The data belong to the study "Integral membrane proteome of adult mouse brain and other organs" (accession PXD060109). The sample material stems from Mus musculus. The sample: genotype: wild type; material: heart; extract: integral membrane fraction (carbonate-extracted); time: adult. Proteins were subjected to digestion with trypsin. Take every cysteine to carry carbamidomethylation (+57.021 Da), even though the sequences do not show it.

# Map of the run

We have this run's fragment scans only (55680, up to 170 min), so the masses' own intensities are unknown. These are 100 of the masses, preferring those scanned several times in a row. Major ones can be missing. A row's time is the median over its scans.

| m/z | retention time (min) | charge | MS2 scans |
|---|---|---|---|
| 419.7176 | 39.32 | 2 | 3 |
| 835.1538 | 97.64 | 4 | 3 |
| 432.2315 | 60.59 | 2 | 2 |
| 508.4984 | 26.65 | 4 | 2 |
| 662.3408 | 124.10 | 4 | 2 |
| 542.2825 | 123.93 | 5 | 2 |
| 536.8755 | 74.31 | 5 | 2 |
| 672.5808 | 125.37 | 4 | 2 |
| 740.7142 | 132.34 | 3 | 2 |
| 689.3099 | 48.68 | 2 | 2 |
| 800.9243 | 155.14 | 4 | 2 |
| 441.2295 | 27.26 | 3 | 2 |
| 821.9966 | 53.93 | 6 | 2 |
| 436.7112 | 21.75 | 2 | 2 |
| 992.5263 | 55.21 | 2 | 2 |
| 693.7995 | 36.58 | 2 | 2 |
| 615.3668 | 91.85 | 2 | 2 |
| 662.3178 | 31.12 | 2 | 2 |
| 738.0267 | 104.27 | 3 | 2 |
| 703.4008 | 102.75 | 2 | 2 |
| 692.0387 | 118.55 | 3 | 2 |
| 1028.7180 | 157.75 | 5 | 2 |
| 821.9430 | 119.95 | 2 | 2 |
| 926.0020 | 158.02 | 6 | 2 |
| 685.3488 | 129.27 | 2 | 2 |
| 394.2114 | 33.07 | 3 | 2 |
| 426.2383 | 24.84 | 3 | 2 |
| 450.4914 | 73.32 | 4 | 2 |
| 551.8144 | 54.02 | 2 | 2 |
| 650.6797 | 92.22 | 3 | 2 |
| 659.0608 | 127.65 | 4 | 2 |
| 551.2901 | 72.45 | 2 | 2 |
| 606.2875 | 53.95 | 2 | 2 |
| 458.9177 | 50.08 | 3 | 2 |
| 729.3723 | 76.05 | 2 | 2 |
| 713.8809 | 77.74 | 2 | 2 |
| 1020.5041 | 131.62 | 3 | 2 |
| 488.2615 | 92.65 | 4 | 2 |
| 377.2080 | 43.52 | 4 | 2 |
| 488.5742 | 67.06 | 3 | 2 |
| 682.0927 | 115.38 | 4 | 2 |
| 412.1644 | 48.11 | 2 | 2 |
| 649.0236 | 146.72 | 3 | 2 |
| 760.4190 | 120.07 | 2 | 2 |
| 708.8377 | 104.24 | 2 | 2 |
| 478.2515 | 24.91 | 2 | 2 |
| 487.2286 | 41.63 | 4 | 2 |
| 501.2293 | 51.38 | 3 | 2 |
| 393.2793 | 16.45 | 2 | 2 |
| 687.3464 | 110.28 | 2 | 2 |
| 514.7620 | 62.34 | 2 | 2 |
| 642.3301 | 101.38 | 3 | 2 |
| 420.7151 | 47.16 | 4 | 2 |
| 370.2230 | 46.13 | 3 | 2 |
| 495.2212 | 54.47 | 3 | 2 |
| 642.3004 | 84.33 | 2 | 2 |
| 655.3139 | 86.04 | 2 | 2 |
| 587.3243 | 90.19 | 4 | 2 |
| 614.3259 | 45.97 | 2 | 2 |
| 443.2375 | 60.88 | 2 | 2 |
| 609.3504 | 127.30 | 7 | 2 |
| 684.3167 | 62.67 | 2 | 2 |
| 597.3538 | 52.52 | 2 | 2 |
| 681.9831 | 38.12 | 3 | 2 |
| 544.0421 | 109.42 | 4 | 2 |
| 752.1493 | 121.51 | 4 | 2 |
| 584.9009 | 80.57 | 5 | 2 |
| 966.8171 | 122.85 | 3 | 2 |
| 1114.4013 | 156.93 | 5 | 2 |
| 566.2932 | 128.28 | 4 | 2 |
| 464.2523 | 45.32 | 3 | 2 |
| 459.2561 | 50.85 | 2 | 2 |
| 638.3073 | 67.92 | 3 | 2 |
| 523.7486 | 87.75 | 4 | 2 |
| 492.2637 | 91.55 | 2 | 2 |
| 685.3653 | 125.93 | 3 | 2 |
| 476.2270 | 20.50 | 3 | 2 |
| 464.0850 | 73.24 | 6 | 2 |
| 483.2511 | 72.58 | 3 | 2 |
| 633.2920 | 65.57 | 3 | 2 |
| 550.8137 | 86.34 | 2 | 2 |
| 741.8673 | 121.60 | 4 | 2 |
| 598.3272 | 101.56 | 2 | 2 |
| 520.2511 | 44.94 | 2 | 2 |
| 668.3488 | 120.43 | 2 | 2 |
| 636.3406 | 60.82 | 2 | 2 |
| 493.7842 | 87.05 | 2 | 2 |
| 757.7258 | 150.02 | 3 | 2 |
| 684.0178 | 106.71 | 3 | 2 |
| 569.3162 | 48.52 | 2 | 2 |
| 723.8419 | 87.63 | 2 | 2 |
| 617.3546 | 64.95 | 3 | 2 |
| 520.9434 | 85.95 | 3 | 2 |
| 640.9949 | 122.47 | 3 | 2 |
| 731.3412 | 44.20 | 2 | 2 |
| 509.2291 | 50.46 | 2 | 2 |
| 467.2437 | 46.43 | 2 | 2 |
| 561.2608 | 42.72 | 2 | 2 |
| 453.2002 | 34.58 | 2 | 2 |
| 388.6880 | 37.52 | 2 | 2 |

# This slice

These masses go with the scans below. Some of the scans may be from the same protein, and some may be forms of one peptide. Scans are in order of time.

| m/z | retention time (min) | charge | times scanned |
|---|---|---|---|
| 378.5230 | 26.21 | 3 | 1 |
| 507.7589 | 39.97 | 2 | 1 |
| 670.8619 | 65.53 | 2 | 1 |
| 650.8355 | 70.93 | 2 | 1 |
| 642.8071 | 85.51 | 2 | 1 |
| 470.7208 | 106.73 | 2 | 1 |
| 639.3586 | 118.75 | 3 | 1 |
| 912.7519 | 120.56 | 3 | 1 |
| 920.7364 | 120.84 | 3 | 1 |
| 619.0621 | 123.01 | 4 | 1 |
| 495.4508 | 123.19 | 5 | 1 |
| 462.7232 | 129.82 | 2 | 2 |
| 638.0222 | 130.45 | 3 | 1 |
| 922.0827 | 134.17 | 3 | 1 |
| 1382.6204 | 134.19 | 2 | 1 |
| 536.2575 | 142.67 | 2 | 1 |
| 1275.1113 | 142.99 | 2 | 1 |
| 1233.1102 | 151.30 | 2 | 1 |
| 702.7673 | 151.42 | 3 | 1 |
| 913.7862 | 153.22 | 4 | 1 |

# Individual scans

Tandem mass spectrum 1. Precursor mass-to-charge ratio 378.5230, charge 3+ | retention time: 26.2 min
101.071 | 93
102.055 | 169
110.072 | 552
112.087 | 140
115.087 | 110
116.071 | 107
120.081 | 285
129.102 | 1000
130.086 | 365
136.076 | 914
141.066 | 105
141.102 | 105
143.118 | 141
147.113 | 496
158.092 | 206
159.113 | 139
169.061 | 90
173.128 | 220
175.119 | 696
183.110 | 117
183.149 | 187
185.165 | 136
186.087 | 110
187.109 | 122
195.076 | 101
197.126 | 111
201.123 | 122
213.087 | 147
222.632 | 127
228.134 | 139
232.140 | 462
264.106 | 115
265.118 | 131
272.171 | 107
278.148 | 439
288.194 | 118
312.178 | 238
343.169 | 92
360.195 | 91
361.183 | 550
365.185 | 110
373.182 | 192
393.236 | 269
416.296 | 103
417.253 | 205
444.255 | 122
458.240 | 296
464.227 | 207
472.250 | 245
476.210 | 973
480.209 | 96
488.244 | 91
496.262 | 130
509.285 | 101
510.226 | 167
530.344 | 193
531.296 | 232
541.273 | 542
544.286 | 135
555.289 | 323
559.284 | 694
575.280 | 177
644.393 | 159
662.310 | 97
Fragment annotation: y1 +R 175.119, y2 +G 232.140, y3 +E 361.183, y4 +D 476.210, y5 +V 575.280, y6 +S 662.310, b3 +SRE 373.182, b4 +V 472.250, b5 +S 559.284, y1-NH3 158.092, y3-H2O 343.169, b5-H2O 541.273, a4 444.255, Imm-E 102.055, Imm-R-NH3 112.087
Possible peptides:
#1 SREVSVDEGR - 0.99

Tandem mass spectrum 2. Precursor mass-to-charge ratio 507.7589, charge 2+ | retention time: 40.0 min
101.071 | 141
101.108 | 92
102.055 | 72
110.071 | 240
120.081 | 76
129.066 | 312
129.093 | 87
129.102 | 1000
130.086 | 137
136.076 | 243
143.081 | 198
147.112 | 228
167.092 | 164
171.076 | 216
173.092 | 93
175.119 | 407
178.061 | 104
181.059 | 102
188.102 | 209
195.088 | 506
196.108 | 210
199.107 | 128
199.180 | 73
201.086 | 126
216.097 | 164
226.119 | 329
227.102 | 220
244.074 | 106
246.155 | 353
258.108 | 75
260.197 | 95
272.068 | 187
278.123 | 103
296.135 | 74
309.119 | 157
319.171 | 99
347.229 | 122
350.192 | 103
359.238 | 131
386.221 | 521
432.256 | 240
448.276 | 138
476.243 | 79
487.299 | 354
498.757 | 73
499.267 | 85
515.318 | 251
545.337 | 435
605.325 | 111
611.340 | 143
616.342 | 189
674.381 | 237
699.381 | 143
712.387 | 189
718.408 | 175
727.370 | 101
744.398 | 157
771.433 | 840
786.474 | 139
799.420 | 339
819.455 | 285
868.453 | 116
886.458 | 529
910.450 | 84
Fragment annotation: y1 +K 147.112, y2 +L 260.197, y3 +S 347.229, y4 +T 448.276, y5 +Y 611.340, y6 +T 712.387, y7 +S 799.420, b2 +NT 216.097, y1-H2O 129.102, y1-NH3 130.086, a2 188.102, precursor-H2O++ 498.757, Imm-K 101.108, Imm-Y 136.076
Possible peptides:
#1 NTSTYTSLK - 0.99

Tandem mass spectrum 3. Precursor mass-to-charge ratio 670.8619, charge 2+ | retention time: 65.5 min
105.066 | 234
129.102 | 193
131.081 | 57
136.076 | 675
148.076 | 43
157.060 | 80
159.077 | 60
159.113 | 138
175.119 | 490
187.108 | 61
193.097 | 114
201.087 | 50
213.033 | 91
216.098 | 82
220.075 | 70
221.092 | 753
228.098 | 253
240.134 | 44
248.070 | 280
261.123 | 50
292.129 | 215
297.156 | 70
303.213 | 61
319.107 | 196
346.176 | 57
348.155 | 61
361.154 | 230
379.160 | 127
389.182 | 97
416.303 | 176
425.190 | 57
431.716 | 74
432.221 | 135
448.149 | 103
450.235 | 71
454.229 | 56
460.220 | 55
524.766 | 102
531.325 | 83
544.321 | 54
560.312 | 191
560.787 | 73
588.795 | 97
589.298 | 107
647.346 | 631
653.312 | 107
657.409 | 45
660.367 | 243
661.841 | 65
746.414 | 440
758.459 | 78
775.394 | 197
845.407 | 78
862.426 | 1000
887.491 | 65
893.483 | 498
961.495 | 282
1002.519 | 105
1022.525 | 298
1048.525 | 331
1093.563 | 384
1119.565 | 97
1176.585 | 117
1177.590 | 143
Fragment annotation: y1 +R 175.119, y5 544.321, y6 +L 657.409, y7 +T 758.459, y8 +E 887.491, y9 +D 1002.519, b4 454.229, b2-H2O 193.097
Possible peptides:
#1 [Gln->pyro-Glu]-QVKDETLQAAVR - 0.90
Probably co-isolated: SCAEFVSGSQLR (2+), giving b2 248.070, b3 319.107, b4 448.149, y5 560.312, y6 647.346, y7 746.414, y8 893.483, y9 1022.525, y10 1093.563

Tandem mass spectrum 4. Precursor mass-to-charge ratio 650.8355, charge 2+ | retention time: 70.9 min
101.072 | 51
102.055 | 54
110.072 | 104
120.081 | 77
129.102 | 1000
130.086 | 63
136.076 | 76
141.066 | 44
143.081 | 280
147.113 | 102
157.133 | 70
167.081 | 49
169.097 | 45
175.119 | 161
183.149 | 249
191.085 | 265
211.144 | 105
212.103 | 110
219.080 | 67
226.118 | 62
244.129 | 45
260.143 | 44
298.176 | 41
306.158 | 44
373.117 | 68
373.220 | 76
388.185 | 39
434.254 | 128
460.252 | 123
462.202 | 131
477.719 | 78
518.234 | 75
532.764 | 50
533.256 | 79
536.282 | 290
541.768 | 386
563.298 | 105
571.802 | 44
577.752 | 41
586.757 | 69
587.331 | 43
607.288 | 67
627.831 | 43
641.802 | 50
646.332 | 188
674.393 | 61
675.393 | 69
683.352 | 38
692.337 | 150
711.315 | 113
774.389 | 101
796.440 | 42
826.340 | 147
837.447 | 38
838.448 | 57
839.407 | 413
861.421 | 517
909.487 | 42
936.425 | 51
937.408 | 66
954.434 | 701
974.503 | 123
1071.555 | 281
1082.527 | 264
Fragment annotation: y1 +R 175.119, y3 +PT 373.220, y4 +S 460.252, y5 +W 646.332, y6 +Q 774.389, y7 +S 861.421, y8 +I 974.503, y9 +P 1071.555, y9++ 536.282, y10++ +A 571.802, b2-H2O 141.066, b3-H2O 212.103, int. PIS 298.176, Imm-Q 101.072
Possible peptides:
#1 ASAPISQWSPTR - 0.99

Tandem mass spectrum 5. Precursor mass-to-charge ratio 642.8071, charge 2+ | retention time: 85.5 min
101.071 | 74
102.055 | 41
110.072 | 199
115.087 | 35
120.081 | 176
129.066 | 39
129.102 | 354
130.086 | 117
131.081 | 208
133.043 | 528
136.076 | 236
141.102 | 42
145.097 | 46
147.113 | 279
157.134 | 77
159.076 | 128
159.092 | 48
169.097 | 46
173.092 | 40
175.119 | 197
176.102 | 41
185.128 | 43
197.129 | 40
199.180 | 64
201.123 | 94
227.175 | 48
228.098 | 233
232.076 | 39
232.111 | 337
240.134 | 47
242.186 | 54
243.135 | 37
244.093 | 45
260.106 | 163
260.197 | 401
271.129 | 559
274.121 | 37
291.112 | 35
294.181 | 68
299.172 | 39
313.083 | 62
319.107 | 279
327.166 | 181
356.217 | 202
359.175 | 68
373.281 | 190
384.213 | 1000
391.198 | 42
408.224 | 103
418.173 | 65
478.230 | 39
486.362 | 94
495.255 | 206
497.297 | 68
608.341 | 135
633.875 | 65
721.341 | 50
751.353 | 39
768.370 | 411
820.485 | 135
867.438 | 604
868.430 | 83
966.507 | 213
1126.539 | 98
Fragment annotation: y1 +K 147.113, y2 +F 294.181, y3 +N 408.224, y4 +S 495.255, y5 +L 608.341, y6 +C 768.370, y7 +V 867.438, y8 +V 966.507, y9 +C 1126.539, b2 +SA 159.076, b3 +C 319.107, b4 +V 418.173, y1-H2O 129.102, y1-NH3 130.086, y3-NH3 391.198, y4-NH3 478.230, a2 131.081, a3 291.112, int. CVV 359.175, Imm-F 120.081, Imm-C(cam) 133.043
Possible peptides:
#1 SACVVCLSNFK - 0.99

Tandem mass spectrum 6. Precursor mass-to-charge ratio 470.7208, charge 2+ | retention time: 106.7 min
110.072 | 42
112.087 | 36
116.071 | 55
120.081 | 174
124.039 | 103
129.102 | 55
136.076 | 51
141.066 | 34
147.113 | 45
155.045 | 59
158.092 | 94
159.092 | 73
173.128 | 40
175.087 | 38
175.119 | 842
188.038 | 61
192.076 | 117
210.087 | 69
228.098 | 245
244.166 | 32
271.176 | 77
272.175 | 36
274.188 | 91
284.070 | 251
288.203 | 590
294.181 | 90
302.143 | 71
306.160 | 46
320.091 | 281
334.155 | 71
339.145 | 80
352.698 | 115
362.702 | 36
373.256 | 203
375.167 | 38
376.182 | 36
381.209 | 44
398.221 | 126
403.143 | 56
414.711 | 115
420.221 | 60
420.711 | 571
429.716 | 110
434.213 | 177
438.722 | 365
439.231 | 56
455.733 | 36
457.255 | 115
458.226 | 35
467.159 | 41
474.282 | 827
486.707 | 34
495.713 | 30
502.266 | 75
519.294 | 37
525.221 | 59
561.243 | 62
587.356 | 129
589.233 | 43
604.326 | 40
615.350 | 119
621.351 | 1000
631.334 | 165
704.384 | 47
Fragment annotation: y1 +R 175.119, y2 +L 288.203, y3 +W 474.282, y4 +F 621.351, b3 +[Formyl]-SGM[Oxidation] 320.091, b4 +F 467.159, y1-NH3 158.092, y2-NH3 271.176, y3-NH3 457.255, y4-NH3 604.326, y5-CH4SO 704.384, y5-NH3++ 376.182, b2-H2O 155.045, precursor-CH4SO++ 438.722, int. FW-CO 306.160, int. FW 334.155, Imm-R-NH3 112.087, Imm-F 120.081, Imm-W 159.092
Possible peptides:
#1 [Formyl]-SGM[Oxidation]FWLR - 0.85
#2 something else - 0.15

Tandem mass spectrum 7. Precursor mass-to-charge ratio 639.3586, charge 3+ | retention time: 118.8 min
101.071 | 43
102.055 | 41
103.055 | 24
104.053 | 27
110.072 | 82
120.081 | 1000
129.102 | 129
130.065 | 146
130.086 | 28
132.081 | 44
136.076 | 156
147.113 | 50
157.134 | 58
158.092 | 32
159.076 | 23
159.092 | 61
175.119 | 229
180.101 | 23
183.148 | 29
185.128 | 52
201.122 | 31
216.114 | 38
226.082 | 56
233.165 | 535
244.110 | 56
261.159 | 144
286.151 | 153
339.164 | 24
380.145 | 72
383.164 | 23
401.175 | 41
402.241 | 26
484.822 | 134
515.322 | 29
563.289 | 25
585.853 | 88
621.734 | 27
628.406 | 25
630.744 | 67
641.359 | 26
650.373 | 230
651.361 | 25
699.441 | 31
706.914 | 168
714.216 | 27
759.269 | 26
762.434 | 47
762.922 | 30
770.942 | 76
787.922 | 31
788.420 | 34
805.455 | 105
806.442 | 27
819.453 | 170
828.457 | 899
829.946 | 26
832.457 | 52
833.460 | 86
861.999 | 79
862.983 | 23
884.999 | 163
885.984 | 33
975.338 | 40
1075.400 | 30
Fragment annotation: y1 +R 175.119, y3 +QV 402.241, y8++ 484.822, y10++ +SD 585.853, y11++ +E 650.373, y12++ +I 706.914, y13++ +Q 770.942, y14++ +S[Formyl] 828.457, y15++ +L 884.999, b2 +FL 261.159, y1-NH3 158.092, y13-NH3++ 762.434, y14-H2O++ 819.453, a2 233.165, int. LA-CO 157.134, int. LA 185.128, Imm-Q 101.071, Imm-E 102.055, Imm-F 120.081
Possible peptides:
#1 FLS[Formyl]QIESDRLALLQVR - 0.90

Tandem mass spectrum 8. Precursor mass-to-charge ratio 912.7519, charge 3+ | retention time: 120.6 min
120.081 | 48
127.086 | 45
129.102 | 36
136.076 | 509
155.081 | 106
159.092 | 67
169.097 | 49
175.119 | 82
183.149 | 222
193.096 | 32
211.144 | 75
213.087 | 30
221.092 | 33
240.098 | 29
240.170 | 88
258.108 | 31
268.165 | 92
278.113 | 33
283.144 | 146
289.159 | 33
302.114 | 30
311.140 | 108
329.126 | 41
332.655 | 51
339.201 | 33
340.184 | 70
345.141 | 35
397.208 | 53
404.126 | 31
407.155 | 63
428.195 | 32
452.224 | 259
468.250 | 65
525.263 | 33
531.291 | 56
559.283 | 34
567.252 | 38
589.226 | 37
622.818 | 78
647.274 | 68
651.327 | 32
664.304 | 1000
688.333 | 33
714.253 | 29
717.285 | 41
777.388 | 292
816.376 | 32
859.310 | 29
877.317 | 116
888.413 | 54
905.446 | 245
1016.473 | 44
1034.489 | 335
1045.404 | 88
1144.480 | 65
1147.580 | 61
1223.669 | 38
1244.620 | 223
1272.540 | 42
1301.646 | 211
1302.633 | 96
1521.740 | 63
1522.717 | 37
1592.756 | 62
Fragment annotation: y1 +R 175.119, y2 +N 289.159, y3 +Y 452.224, y4 +D 567.252, y5 +P 664.304, y5++ 332.655, y6 +L 777.388, y7 +Q 905.446, y8 +E 1034.489, y9 +I 1147.580, y10 +P 1244.620, y10++ 622.818, y11 +G 1301.646, y11++ 651.327, y13 +GY 1521.740, y14 +A 1592.756, b2 +YF 311.140, b4 +YD 589.226, b5 +Q 717.285, b6 +C 877.317, b8 +PA 1045.404, b9 +V 1144.480, b11 +AG 1272.540, y5-NH3 647.274, y7-NH3 888.413, y8-H2O 1016.473, b6-H2O 859.310, a2 283.144, int. GP-CO 127.086, int. GP 155.081, int. PA 169.097, int. PI-CO 183.149, int. GY-CO 193.096, int. PI 211.144, int. PD 213.087, int. GY 221.092, int. EQ-H2O 240.098, int. EQ 258.108, int. PAV 268.165, int. YN 278.113, int. CPA 329.126, int. QLP 339.201, int. PIE 340.184, int. GPIE 397.208, int. DQC 404.126, int. YDQ 407.155, int. CPAV 428.195, int. PAVAGY 559.283, Imm-F 120.081, Imm-Y 136.076
Possible peptides:
#1 YFYDQCPAVAGYGPIEQLPDYNR - 0.99

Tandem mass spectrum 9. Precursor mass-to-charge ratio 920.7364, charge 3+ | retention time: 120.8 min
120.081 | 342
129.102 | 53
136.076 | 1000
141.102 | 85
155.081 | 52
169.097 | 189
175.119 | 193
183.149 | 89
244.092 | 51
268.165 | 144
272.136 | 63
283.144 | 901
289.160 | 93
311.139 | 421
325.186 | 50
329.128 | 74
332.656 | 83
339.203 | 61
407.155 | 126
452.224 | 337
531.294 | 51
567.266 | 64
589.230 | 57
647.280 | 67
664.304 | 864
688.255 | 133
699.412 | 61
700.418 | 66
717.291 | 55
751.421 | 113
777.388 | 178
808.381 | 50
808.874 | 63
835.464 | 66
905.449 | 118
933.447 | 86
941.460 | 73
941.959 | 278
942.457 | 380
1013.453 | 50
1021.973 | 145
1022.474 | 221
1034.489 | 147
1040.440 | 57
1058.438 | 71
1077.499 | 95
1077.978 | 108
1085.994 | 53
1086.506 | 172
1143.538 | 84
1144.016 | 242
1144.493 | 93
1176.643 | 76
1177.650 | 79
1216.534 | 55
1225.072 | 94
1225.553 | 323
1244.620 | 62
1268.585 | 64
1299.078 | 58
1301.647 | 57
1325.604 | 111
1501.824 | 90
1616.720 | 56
Compared with scan 8, the neutral mass is about 23.95 Da heavier. Shared peaks include scan 8's b9, y1, y2, y3, y5, y5++, y6 and y7. Moved by the same mass: scan 8's y8 to 1058.438, y10 to 1268.585, y11 to 1325.604, y14 to 1616.720.
Fragment annotation: y1 +R 175.119, y2 +N 289.160, y3 +Y 452.224, y5 +PD 664.304, y5++ 332.656, y6 +L 777.388, y7 +Q 905.449, y8 +E[Cation:Al] 1058.438, y10 +PI 1268.585, y11 +G 1325.604, y14 +AGY 1616.720, y14++ 808.874, y17++ +PAV 942.457, y18++ +C 1022.474, y19++ +Q 1086.506, y20++ +D 1144.016, y21++ +Y 1225.553, y22++ +F 1299.078, b2 +YF 311.139, b4 +YD 589.230, b5 +Q 717.291, b9 1144.493, y2-NH3 272.136, y5-NH3 647.280, y8-H2O 1040.440, y17-H2O++ 933.447, y18-H2O++ 1013.453, y19-H2O++ 1077.499, y19-NH3++ 1077.978, y21-H2O++ 1216.534, a2 283.144, int. PA-CO 141.102, int. GP 155.081, int. PA 169.097, int. DQ 244.092, int. PAV 268.165, int. CPA 329.128, int. QLP 339.203, int. YDQ 407.155, Imm-F 120.081, Imm-Y 136.076
Possible peptides:
#1 YFYDQCPAVAGYGPIEQLPDYNR, carrying an aluminium ion in place of three protons (+23.958 Da) at an undetermined site - 0.90

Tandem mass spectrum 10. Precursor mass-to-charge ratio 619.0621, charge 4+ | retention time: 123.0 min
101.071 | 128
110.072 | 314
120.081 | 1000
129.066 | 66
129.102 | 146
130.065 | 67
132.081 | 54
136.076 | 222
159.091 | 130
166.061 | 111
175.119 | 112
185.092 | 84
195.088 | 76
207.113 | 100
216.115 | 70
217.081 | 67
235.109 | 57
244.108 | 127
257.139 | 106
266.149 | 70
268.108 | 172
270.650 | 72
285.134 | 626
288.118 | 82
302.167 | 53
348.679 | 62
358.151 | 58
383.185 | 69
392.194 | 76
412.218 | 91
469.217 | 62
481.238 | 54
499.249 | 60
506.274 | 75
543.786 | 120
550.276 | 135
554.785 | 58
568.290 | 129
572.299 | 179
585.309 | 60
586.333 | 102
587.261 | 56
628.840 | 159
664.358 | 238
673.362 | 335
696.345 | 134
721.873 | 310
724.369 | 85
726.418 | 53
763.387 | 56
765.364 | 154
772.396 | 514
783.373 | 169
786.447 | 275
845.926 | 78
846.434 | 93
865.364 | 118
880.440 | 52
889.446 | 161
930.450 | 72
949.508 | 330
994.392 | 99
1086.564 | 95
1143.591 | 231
Fragment annotation: y5 586.333, y6 +S 673.362, y7 +I 786.447, y8 +Y 949.508, y9 +H 1086.564, y9++ 543.786, y10 +G 1143.591, y10++ 572.299, y11++ +I 628.840, y12++ +A 664.358, y13++ +D 721.873, y14++ +T 772.396, y15++ +F 845.926, y16++ +S 889.446, b2 +FH 285.134, b4 +PS 469.217, b4++ 235.109, b5 +V 568.290, b6 +Q 696.345, b6++ 348.679, b7 +S 783.373, b7++ 392.194, b8 +F 930.450, y1-H2O 129.102, y14-H2O++ 763.387, y16-H2O++ 880.440, b5-H2O 550.276, b7-H2O 765.364, b7-H2O++ 383.185, a2 257.139, int. PS 185.092, int. GH 195.088, int. TD 217.081, int. TDA 288.118, int. GHY 358.151, int. PSVQ 412.218, int. PSVQS 499.249, Imm-Q 101.071, Imm-H 110.072, Imm-F 120.081, Imm-Y 136.076, y15++ M+1 846.434
Possible peptides:
#1 FHPSVQSFTDAIGHYISGERPK - 0.99

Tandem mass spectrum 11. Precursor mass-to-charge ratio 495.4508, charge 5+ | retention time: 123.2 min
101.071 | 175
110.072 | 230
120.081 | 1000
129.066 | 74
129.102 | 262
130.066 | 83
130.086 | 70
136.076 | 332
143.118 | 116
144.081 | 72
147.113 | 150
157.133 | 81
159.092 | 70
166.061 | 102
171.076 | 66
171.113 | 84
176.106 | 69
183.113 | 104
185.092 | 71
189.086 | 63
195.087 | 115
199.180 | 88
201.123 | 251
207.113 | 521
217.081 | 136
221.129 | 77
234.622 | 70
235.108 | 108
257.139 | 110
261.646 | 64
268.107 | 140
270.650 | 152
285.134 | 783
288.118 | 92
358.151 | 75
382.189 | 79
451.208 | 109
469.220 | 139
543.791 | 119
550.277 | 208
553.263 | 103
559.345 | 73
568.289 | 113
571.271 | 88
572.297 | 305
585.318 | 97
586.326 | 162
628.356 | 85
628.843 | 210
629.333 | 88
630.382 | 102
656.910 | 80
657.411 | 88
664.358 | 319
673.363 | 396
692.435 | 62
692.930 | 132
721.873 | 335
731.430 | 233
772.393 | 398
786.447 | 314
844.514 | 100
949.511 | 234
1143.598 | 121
Same neutral mass as scan 10, in a different charge state and at about the same time. The peaks in common include scan 10's y8, y9++, y10, y10++, y11++, y12++, y13++ and y14++.
Fragment annotation: y1 +K 147.113, y5 586.326, y6 +S 673.363, y7 +I 786.447, y8 +Y 949.511, y9++ +H 543.791, y10 +G 1143.598, y10++ 572.297, y11++ +I 628.843, y12++ +A 664.358, y13++ +D 721.873, y14++ +T 772.393, b2 +FH 285.134, b3 +P 382.189, b4 +S 469.220, b5 +V 568.289, y1-H2O 129.102, y1-NH3 130.086, b4-H2O 451.208, b5-H2O 550.277, a2 257.139, int. IG-CO 143.118, int. IG 171.113, int. IS-H2O 183.113, int. PS 185.092, int. TD-CO 189.086, int. GH 195.087, int. IS 201.123, int. SF-CO 207.113, int. TD 217.081, int. SF 235.108, int. TDA 288.118, int. GHY 358.151, Imm-Q 101.071, Imm-H 110.072, Imm-F 120.081, Imm-Y 136.076
Possible peptides:
#1 FHPSVQSFTDAIGHYISGERPK - 0.99
Probably co-isolated: EVENVAITALEGLK (3+), giving y5 559.345, b5 571.271, y6 630.382, y7 731.430, y8 844.514

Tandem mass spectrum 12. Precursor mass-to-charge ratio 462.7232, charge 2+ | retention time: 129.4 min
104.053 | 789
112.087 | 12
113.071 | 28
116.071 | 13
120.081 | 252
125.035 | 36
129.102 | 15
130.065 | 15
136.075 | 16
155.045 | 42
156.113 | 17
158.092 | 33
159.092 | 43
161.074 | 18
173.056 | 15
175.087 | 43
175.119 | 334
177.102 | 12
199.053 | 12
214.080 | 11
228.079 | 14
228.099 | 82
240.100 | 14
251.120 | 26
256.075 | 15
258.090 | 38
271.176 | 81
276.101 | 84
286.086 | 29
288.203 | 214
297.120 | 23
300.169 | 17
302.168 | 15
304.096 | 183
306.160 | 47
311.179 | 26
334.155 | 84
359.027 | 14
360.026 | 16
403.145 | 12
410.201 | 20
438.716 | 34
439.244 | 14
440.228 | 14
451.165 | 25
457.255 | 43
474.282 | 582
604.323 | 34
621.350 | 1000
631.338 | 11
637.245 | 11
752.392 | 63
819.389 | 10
Compared with scan 6, this peptide measures about 16.00 Da lighter. The peaks in common include that scan's y1, y2, y3 and y4. Moved by the same mass: scan 6's b3 to 304.096, b4 to 451.165.
Fragment annotation: y1 +R 175.119, y2 +L 288.203, y3 +W 474.282, y4 +F 621.350, y4++ 311.179, y5 +M 752.392, b2 +[Formyl]-SG 173.056, b3 +M 304.096, b4 +F 451.165, b5 +W 637.245, y1-NH3 158.092, y2-NH3 271.176, y3-NH3 457.255, y4-NH3 604.323, b2-H2O 155.045, b3-H2O 286.086, a3 276.101, int. WL 300.169, int. FW-CO 306.160, int. FW 334.155, Imm-M 104.053, Imm-R-NH3 112.087, Imm-F 120.081, Imm-W 159.092
Possible peptides:
#1 [Formyl]-SGMFWLR - 0.85
#2 something else - 0.15

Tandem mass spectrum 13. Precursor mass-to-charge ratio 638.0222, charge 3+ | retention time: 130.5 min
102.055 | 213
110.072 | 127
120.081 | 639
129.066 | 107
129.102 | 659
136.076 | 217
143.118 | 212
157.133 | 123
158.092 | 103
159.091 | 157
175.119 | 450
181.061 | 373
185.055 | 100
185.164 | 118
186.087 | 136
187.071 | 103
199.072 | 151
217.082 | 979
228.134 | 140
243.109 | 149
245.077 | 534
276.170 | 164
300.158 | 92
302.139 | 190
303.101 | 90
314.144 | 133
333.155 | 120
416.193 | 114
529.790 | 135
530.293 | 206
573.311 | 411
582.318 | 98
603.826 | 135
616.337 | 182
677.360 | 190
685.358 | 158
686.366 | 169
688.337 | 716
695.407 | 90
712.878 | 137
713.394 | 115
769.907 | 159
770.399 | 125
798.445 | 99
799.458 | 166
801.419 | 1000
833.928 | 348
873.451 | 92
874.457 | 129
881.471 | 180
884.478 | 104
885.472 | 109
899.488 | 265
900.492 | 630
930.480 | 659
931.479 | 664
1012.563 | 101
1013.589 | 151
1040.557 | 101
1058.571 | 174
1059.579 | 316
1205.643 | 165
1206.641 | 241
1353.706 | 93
Fragment annotation: y1 +R 175.119, y5 573.311, y6 +D 688.337, y7 +L 801.419, y8 +V 900.492, y9 +L 1013.589, b3 +VGA 228.134, b10 899.488, b11 +L 1012.563, y1-NH3 158.092, b7-H2O 582.318, b8-H2O 695.407, b10-H2O 881.471, a2 129.102, int. IGE 300.158, Imm-E 102.055
Possible peptides:
#1 VGATLTGIGELVLDNNAVR - 0.90

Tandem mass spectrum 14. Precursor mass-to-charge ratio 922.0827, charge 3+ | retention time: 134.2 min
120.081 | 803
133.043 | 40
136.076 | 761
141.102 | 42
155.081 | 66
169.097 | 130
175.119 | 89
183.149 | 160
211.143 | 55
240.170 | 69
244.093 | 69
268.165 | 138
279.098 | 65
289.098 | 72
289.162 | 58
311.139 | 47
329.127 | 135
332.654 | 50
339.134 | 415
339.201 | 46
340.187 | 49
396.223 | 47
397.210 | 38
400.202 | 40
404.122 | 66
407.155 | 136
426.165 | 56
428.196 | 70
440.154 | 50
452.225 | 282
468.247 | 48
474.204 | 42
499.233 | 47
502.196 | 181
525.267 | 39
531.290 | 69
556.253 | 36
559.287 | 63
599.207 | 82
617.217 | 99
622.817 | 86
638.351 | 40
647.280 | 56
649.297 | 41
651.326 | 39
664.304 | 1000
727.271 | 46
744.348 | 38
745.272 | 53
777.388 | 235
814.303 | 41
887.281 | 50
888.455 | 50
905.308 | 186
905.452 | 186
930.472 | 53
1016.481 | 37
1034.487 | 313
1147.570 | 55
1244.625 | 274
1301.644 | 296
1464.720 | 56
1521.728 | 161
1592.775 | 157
Relative to scan 8, this peptide measures about 27.99 Da heavier. Shared peaks include that scan's y8, y9, y10, y10++, y11, y11++, y13 and y14. Shifted by that mass: scan 8's b2 to 339.134, b4 to 617.217, b6 to 905.308.
Fragment annotation: y1 +R 175.119, y2 +N 289.162, y3 +Y 452.225, y5 +PD 664.304, y5++ 332.654, y6 +L 777.388, y7 +Q 905.452, y8 +E 1034.487, y9 +I 1147.570, y10 +P 1244.625, y10++ 622.817, y11 +G 1301.644, y11++ 651.326, y12 +Y 1464.720, y13 +G 1521.728, y14 +A 1592.775, y17++ +PAV 930.472, b2 +[Formyl]-YF 339.134, b3 +Y 502.196, b4 +D 617.217, b6 +QC 905.308, y5-NH3 647.280, y8-H2O 1016.481, b4-H2O 599.207, b5-H2O 727.271, a2 311.139, a3 474.204, int. PA-CO 141.102, int. GP 155.081, int. PA 169.097, int. PI-CO 183.149, int. PI 211.143, int. DQ 244.093, int. PAV 268.165, int. YD 279.098, int. QC 289.098, int. CPA 329.127, int. QLP 339.201, int. PIE 340.187, int. PAVAG 396.223, int. GPIE 397.210, int. DQC 404.122, int. YDQ 407.155, int. FYD 426.165, int. CPAV 428.196, int. PIEQ 468.247, int. PAVAGY 559.287, Imm-F 120.081, Imm-C(cam) 133.043, Imm-Y 136.076
Possible peptides:
#1 [Formyl]-YFYDQCPAVAGYGPIEQLPDYNR - 0.85
#2 something else - 0.15

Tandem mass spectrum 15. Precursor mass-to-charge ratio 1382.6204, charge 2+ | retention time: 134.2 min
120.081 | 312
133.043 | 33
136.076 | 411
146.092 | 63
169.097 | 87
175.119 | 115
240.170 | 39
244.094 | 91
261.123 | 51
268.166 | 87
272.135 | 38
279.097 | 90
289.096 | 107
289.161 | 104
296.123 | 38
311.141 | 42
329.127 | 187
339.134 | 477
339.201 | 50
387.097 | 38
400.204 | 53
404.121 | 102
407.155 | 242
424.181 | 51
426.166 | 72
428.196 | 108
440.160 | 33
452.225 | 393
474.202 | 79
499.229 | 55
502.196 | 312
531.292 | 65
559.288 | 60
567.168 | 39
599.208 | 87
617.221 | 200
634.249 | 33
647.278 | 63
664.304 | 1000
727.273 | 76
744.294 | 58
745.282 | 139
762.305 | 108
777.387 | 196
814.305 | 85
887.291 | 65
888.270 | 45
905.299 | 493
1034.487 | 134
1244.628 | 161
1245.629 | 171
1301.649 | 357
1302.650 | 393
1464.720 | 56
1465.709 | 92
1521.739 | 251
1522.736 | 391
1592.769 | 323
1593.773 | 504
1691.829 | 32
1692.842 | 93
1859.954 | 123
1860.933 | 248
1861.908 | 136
Same neutral mass as scan 14, in a different charge state and at about the same time. Shared peaks include scan 14's y5, y6, y8, y10, y11, y12, y13 and y14.
Fragment annotation: y1 +R 175.119, y2 +N 289.161, y3 +Y 452.225, y5 +PD 664.304, y6 +L 777.387, y8 +EQ 1034.487, y10 +PI 1244.628, y11 +G 1301.649, y12 +Y 1464.720, y13 +G 1521.739, y14 +A 1592.769, y15 +V 1691.829, b2 +[Formyl]-YF 339.134, b3 +Y 502.196, b4 +D 617.221, b5 +Q 745.282, y2-NH3 272.135, y5-NH3 647.278, b4-H2O 599.208, b5-H2O 727.273, a2 311.141, a3 474.202, int. PA 169.097, int. DQ 244.094, int. PAV 268.166, int. YD 279.097, int. QC 289.096, int. CPA 329.127, int. QLP 339.201, int. DQC 404.121, int. YDQ 407.155, int. FYD 426.166, int. CPAV 428.196, int. PAVAGY 559.288, Imm-F 120.081, Imm-C(cam) 133.043, Imm-Y 136.076, y10 M+1 1245.629, y11 M+1 1302.650, y13 M+1 1522.736, y14 M+1 1593.773
Possible peptides:
#1 [Formyl]-YFYDQCPAVAGYGPIEQLPDYNR - 0.90

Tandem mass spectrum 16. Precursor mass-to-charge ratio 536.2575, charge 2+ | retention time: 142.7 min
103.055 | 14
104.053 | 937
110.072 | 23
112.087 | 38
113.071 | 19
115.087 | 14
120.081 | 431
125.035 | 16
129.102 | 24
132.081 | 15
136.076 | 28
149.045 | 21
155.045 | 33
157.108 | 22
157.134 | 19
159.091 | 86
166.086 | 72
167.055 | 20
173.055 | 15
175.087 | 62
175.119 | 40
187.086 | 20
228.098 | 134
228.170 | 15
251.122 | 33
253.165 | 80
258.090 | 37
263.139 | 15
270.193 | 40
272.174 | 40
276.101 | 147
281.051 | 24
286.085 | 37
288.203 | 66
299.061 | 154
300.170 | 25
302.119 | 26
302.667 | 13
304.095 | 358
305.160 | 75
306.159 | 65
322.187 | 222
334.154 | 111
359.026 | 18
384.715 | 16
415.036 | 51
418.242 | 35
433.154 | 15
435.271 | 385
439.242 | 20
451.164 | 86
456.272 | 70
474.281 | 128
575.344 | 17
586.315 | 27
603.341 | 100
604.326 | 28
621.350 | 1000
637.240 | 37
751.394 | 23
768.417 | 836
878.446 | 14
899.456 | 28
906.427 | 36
Compared with scan 12, this peptide measures about 147.07 Da heavier. The peaks in common include scan 12's b2, b3, b4 and b5. Shifted by that mass, divided by the ion's charge: scan 12's y1 to 322.187 (y2 here), y2 to 435.271 (y3 here), y3 to 621.350 (y4 here), y4 to 768.417 (y5 here), y4++ to 384.715 (y5++ here).
Fragment annotation: y1 +F 166.086, y2 +R 322.187, y3 +L 435.271, y4 +W 621.350, y5 +F 768.417, y5++ 384.715, y6 +M 899.456, b2 +[Formyl]-SG 173.055, b3 +M 304.095, b4 +F 451.164, b5 +W 637.240, b7 +LR 906.427, y2-NH3 305.160, y3-NH3 418.242, y4-H2O 603.341, y4-NH3 604.326, y4-NH3++ 302.667, y5-NH3 751.394, b2-H2O 155.045, b3-H2O 286.085, b4-H2O 433.154, a3 276.101, int. LR 270.193, int. WL-CO 272.174, int. WL 300.170, int. FW-CO 306.159, int. FW 334.154, int. WLR 456.272, Imm-M 104.053, Imm-R-NH3 112.087, Imm-F 120.081, Imm-W 159.091
Possible peptides:
#1 [Formyl]-SGMFWLRF - 0.80
#2 S[Formyl]GMFWLRF - 0.05
Positional isomers that this scan does not fully resolve.

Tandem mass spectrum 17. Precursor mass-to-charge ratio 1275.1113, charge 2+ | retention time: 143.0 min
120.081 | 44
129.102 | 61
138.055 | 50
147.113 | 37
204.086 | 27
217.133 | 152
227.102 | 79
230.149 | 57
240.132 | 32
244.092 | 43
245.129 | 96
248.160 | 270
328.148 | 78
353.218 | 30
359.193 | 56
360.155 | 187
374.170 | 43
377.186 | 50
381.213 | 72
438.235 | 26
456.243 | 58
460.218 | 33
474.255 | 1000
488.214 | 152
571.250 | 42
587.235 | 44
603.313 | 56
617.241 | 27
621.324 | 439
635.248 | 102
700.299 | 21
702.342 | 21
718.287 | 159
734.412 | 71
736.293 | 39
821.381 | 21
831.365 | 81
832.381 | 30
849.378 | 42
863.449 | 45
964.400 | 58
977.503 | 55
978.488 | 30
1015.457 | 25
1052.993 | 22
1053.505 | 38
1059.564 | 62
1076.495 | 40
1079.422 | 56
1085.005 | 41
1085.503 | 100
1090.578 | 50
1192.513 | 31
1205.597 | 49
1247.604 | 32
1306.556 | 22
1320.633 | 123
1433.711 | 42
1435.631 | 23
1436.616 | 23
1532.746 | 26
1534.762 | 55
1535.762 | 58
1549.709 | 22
Fragment annotation: none made
Possible peptides: no reliable match

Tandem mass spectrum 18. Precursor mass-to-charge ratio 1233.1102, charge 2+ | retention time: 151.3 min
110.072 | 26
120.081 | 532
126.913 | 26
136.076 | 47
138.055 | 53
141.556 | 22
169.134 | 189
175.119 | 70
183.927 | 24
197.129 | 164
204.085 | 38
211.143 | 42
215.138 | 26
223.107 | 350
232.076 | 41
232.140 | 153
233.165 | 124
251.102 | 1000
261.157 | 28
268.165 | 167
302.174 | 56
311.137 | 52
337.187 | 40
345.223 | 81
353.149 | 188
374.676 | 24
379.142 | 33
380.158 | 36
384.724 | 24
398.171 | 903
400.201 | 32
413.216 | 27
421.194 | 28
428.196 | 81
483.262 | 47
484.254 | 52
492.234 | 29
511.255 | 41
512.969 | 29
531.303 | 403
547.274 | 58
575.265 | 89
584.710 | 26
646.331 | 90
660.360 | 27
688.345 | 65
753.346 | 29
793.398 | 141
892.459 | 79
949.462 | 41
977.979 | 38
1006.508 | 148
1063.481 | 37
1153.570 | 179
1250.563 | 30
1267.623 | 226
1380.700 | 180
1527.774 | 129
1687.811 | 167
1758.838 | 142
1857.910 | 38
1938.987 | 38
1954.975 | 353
Fragment annotation: y1 +R 175.119, y2 +G 232.140, y3 +L 345.223, y4 +W 531.303, y5 +D 646.331, y6 +F 793.398, y7 +V 892.459, y8 +N 1006.508, y9 +F 1153.570, y10 +N 1267.623, y11 +L 1380.700, y12 +F 1527.774, y13 +C 1687.811, y14 +A 1758.838, y15 +V 1857.910, y16 +P 1954.975, y16++ 977.979, b2 +SY 251.102, b3 +F 398.171, b4 +I 511.255, b3-H2O 380.158, a2 223.107, a4 483.262, int. PV-CO 169.134, int. PV 197.129, int. IP 211.143, int. AC 232.076, int. PVA 268.165, int. YF 311.137, int. ACF 379.142, int. PVAC 428.196, int. PVACF 575.265, int. PVACFL 688.345, Imm-F 120.081, Imm-Y 136.076
Possible peptides:
#1 SYFIPVACFLNFNVFDWLGR - 0.99

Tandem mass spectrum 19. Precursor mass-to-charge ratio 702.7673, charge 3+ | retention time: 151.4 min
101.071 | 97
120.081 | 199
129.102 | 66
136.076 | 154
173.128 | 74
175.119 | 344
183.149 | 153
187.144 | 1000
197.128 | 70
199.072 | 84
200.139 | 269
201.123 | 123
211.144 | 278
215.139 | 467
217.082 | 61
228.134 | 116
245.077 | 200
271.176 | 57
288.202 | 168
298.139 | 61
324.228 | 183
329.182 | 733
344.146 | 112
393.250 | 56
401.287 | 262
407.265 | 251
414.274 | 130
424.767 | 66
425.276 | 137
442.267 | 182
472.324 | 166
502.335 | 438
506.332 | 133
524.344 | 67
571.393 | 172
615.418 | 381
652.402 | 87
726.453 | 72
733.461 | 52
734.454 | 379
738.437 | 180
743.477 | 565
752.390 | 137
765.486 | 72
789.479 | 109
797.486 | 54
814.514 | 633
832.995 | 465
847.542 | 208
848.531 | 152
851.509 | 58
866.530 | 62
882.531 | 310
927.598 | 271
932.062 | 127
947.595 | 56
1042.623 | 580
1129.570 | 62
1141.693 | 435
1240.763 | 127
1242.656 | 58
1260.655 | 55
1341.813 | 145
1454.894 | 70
Fragment annotation: y1 +R 175.119, y2 +L 288.202, y3 +L 401.287, y4 +T 502.335, y5 +L 615.418, y6 +Q 743.477, y7 +A 814.514, y8 +L 927.598, y9 +D 1042.623, y10 +V 1141.693, y11 +V 1240.763, y12 +T 1341.813, y13 +L 1454.894, b2 +TI 215.139, b3 +N 329.182, b4 +I 442.267, b6 +PL 652.402, b7 +L 765.486, b8 +T 866.530, y2-NH3 271.176, y6-NH3 726.453, y7-NH3 797.486, b2-H2O 197.128, b8-H2O 848.531, b9-H2O 947.595, a2 187.144, a4 414.274, int. TV-CO 173.128, int. IP-CO 183.149, int. IN-CO 200.139, int. TV 201.123, int. IP 211.144, int. IN 228.134, int. IPL 324.228, int. PLLT 425.276, int. PLLTV 524.344, Imm-Q 101.071
Possible peptides:
#1 TINIPLLTVVDLAQLTLLR - 0.99

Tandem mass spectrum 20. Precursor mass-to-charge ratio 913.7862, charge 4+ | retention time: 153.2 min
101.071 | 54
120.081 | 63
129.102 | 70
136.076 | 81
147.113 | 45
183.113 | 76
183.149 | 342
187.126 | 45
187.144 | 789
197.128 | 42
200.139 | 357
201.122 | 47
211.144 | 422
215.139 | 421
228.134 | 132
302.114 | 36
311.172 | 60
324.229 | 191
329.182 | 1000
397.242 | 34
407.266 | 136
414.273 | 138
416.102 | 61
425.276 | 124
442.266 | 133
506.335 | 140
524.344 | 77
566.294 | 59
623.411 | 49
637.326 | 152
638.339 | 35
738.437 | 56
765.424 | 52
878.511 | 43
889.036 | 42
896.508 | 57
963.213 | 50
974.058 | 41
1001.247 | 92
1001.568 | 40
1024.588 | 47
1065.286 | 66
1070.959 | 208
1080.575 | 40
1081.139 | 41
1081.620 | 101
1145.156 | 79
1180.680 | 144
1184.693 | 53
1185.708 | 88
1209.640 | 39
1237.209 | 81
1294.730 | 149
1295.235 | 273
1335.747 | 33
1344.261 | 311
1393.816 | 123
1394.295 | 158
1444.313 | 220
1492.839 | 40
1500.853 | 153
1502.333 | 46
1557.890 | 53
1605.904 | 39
Relative to scan 19, the neutral mass is about 1545.84 Da heavier. Shared peaks include that scan's b2, b3 and b4.
Fragment annotation: y1 +K 147.113, y4 +YQQ 566.294, y5 +A 637.326, y6 +K 765.424, y7 +L 878.511, y9 +AM 1080.575, y10 +E 1209.640, y16++ 974.058, y17++ +T 1024.588, y18++ +L 1081.139, y19++ +Q 1145.156, y20++ +A 1180.680, y21++ +L 1237.209, y22++ +D 1294.730, y23++ +V 1344.261, y23+++ 896.508, y24++ +V 1393.816, y25++ +T 1444.313, y25+++ 963.213, y26++ +L 1500.853, y28+++ +PL 1070.959, b2 +TI 215.139, b3 +N 329.182, b4 +I 442.266, y1-H2O 129.102, y23-NH3++ 1335.747, b2-H2O 197.128, b3-H2O 311.172, a2 187.144, a4 414.273, int. TV-H2O 183.113, int. IP-CO 183.149, int. KA 200.139, int. TV 201.122, int. IP 211.144, int. IN 228.134, int. IPL 324.229, int. PLLT 425.276, int. PLLTV 524.344, int. PLLTVV 623.411, Imm-Q 101.071, Imm-Y 136.076, y22++ M+1 1295.235
Possible peptides:
#1 TINIPLLTVVDLAQLTLLRELIEAMLKAYQQK - 0.99

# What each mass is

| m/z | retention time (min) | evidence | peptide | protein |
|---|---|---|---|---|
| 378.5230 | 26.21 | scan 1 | SREVSVDEGR | Rrad |
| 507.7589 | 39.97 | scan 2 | NTSTYTSLK | Pnpla8 |
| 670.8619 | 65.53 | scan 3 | [Gln->pyro-Glu]-QVKDETLQAAVR | Pnpla8 |
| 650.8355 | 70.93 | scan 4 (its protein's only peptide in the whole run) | ASAPISQWSPTR | Myct1 (rests on one peptide) |
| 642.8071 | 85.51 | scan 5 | SACVVCLSNFK | Mul1 |
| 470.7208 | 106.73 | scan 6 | [Formyl]-SGM[Oxidation]FWLR | Uqcrc1 |
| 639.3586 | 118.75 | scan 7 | FLS[Formyl]QIESDRLALLQVR | Hkdc1 (or a close relative) |
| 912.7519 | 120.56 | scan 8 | YFYDQCPAVAGYGPIEQLPDYNR | Uqcrc1 |
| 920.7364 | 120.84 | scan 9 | YFYDQCPAVAGYGPIEQLPDYNR with an aluminium ion in place of three protons (+23.958 Da); the site is not settled | Uqcrc1 |
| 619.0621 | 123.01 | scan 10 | FHPSVQSFTDAIGHYISGERPK | Mul1 |
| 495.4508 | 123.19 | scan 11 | FHPSVQSFTDAIGHYISGERPK | Mul1 |
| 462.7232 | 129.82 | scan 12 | [Formyl]-SGMFWLR | Uqcrc1 |
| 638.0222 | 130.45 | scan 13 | VGATLTGIGELVLDNNAVR | Mul1 |
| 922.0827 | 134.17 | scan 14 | [Formyl]-YFYDQCPAVAGYGPIEQLPDYNR | Uqcrc1 |
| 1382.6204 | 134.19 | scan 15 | [Formyl]-YFYDQCPAVAGYGPIEQLPDYNR | Uqcrc1 |
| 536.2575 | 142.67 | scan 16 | [Formyl]-SGMFWLRF (site uncertain) | Uqcrc1 |
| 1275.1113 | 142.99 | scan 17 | unknown | - |
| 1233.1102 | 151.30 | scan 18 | SYFIPVACFLNFNVFDWLGR | Slc29a1 |
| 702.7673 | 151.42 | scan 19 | TINIPLLTVVDLAQLTLLR | Scarb2 |
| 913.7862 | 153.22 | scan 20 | TINIPLLTVVDLAQLTLLRELIEAMLKAYQQK | Scarb2 |

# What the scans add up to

- Scans 2 and 3: 2 peptides of Calcium-independent phospholipase A2-gamma (Pnpla8, Q8K1N1). These scans cover residues 408-419 and 663-671 of its 776 residues.
- Scans 5, 10, 11 and 13: 3 peptides of Mitochondrial ubiquitin ligase activator of NFKB 1 (Mul1, Q8VCM5). These scans cover residues 159-180, 191-209 and 300-310 of its 352 residues.
- Scans 6, 8, 9, 12, 14, 15 and 16: 3 peptides of Cytochrome b-c1 complex subunit 1, mitochondrial (Uqcrc1, Q9CZ13). These scans cover residues 448-470 and 473-480 of its 480 residues.
- Scans 19 and 20: 2 peptides of Lysosome membrane protein 2 (Scarb2, O35114). These scans cover residues 135-166 of its 478 residues.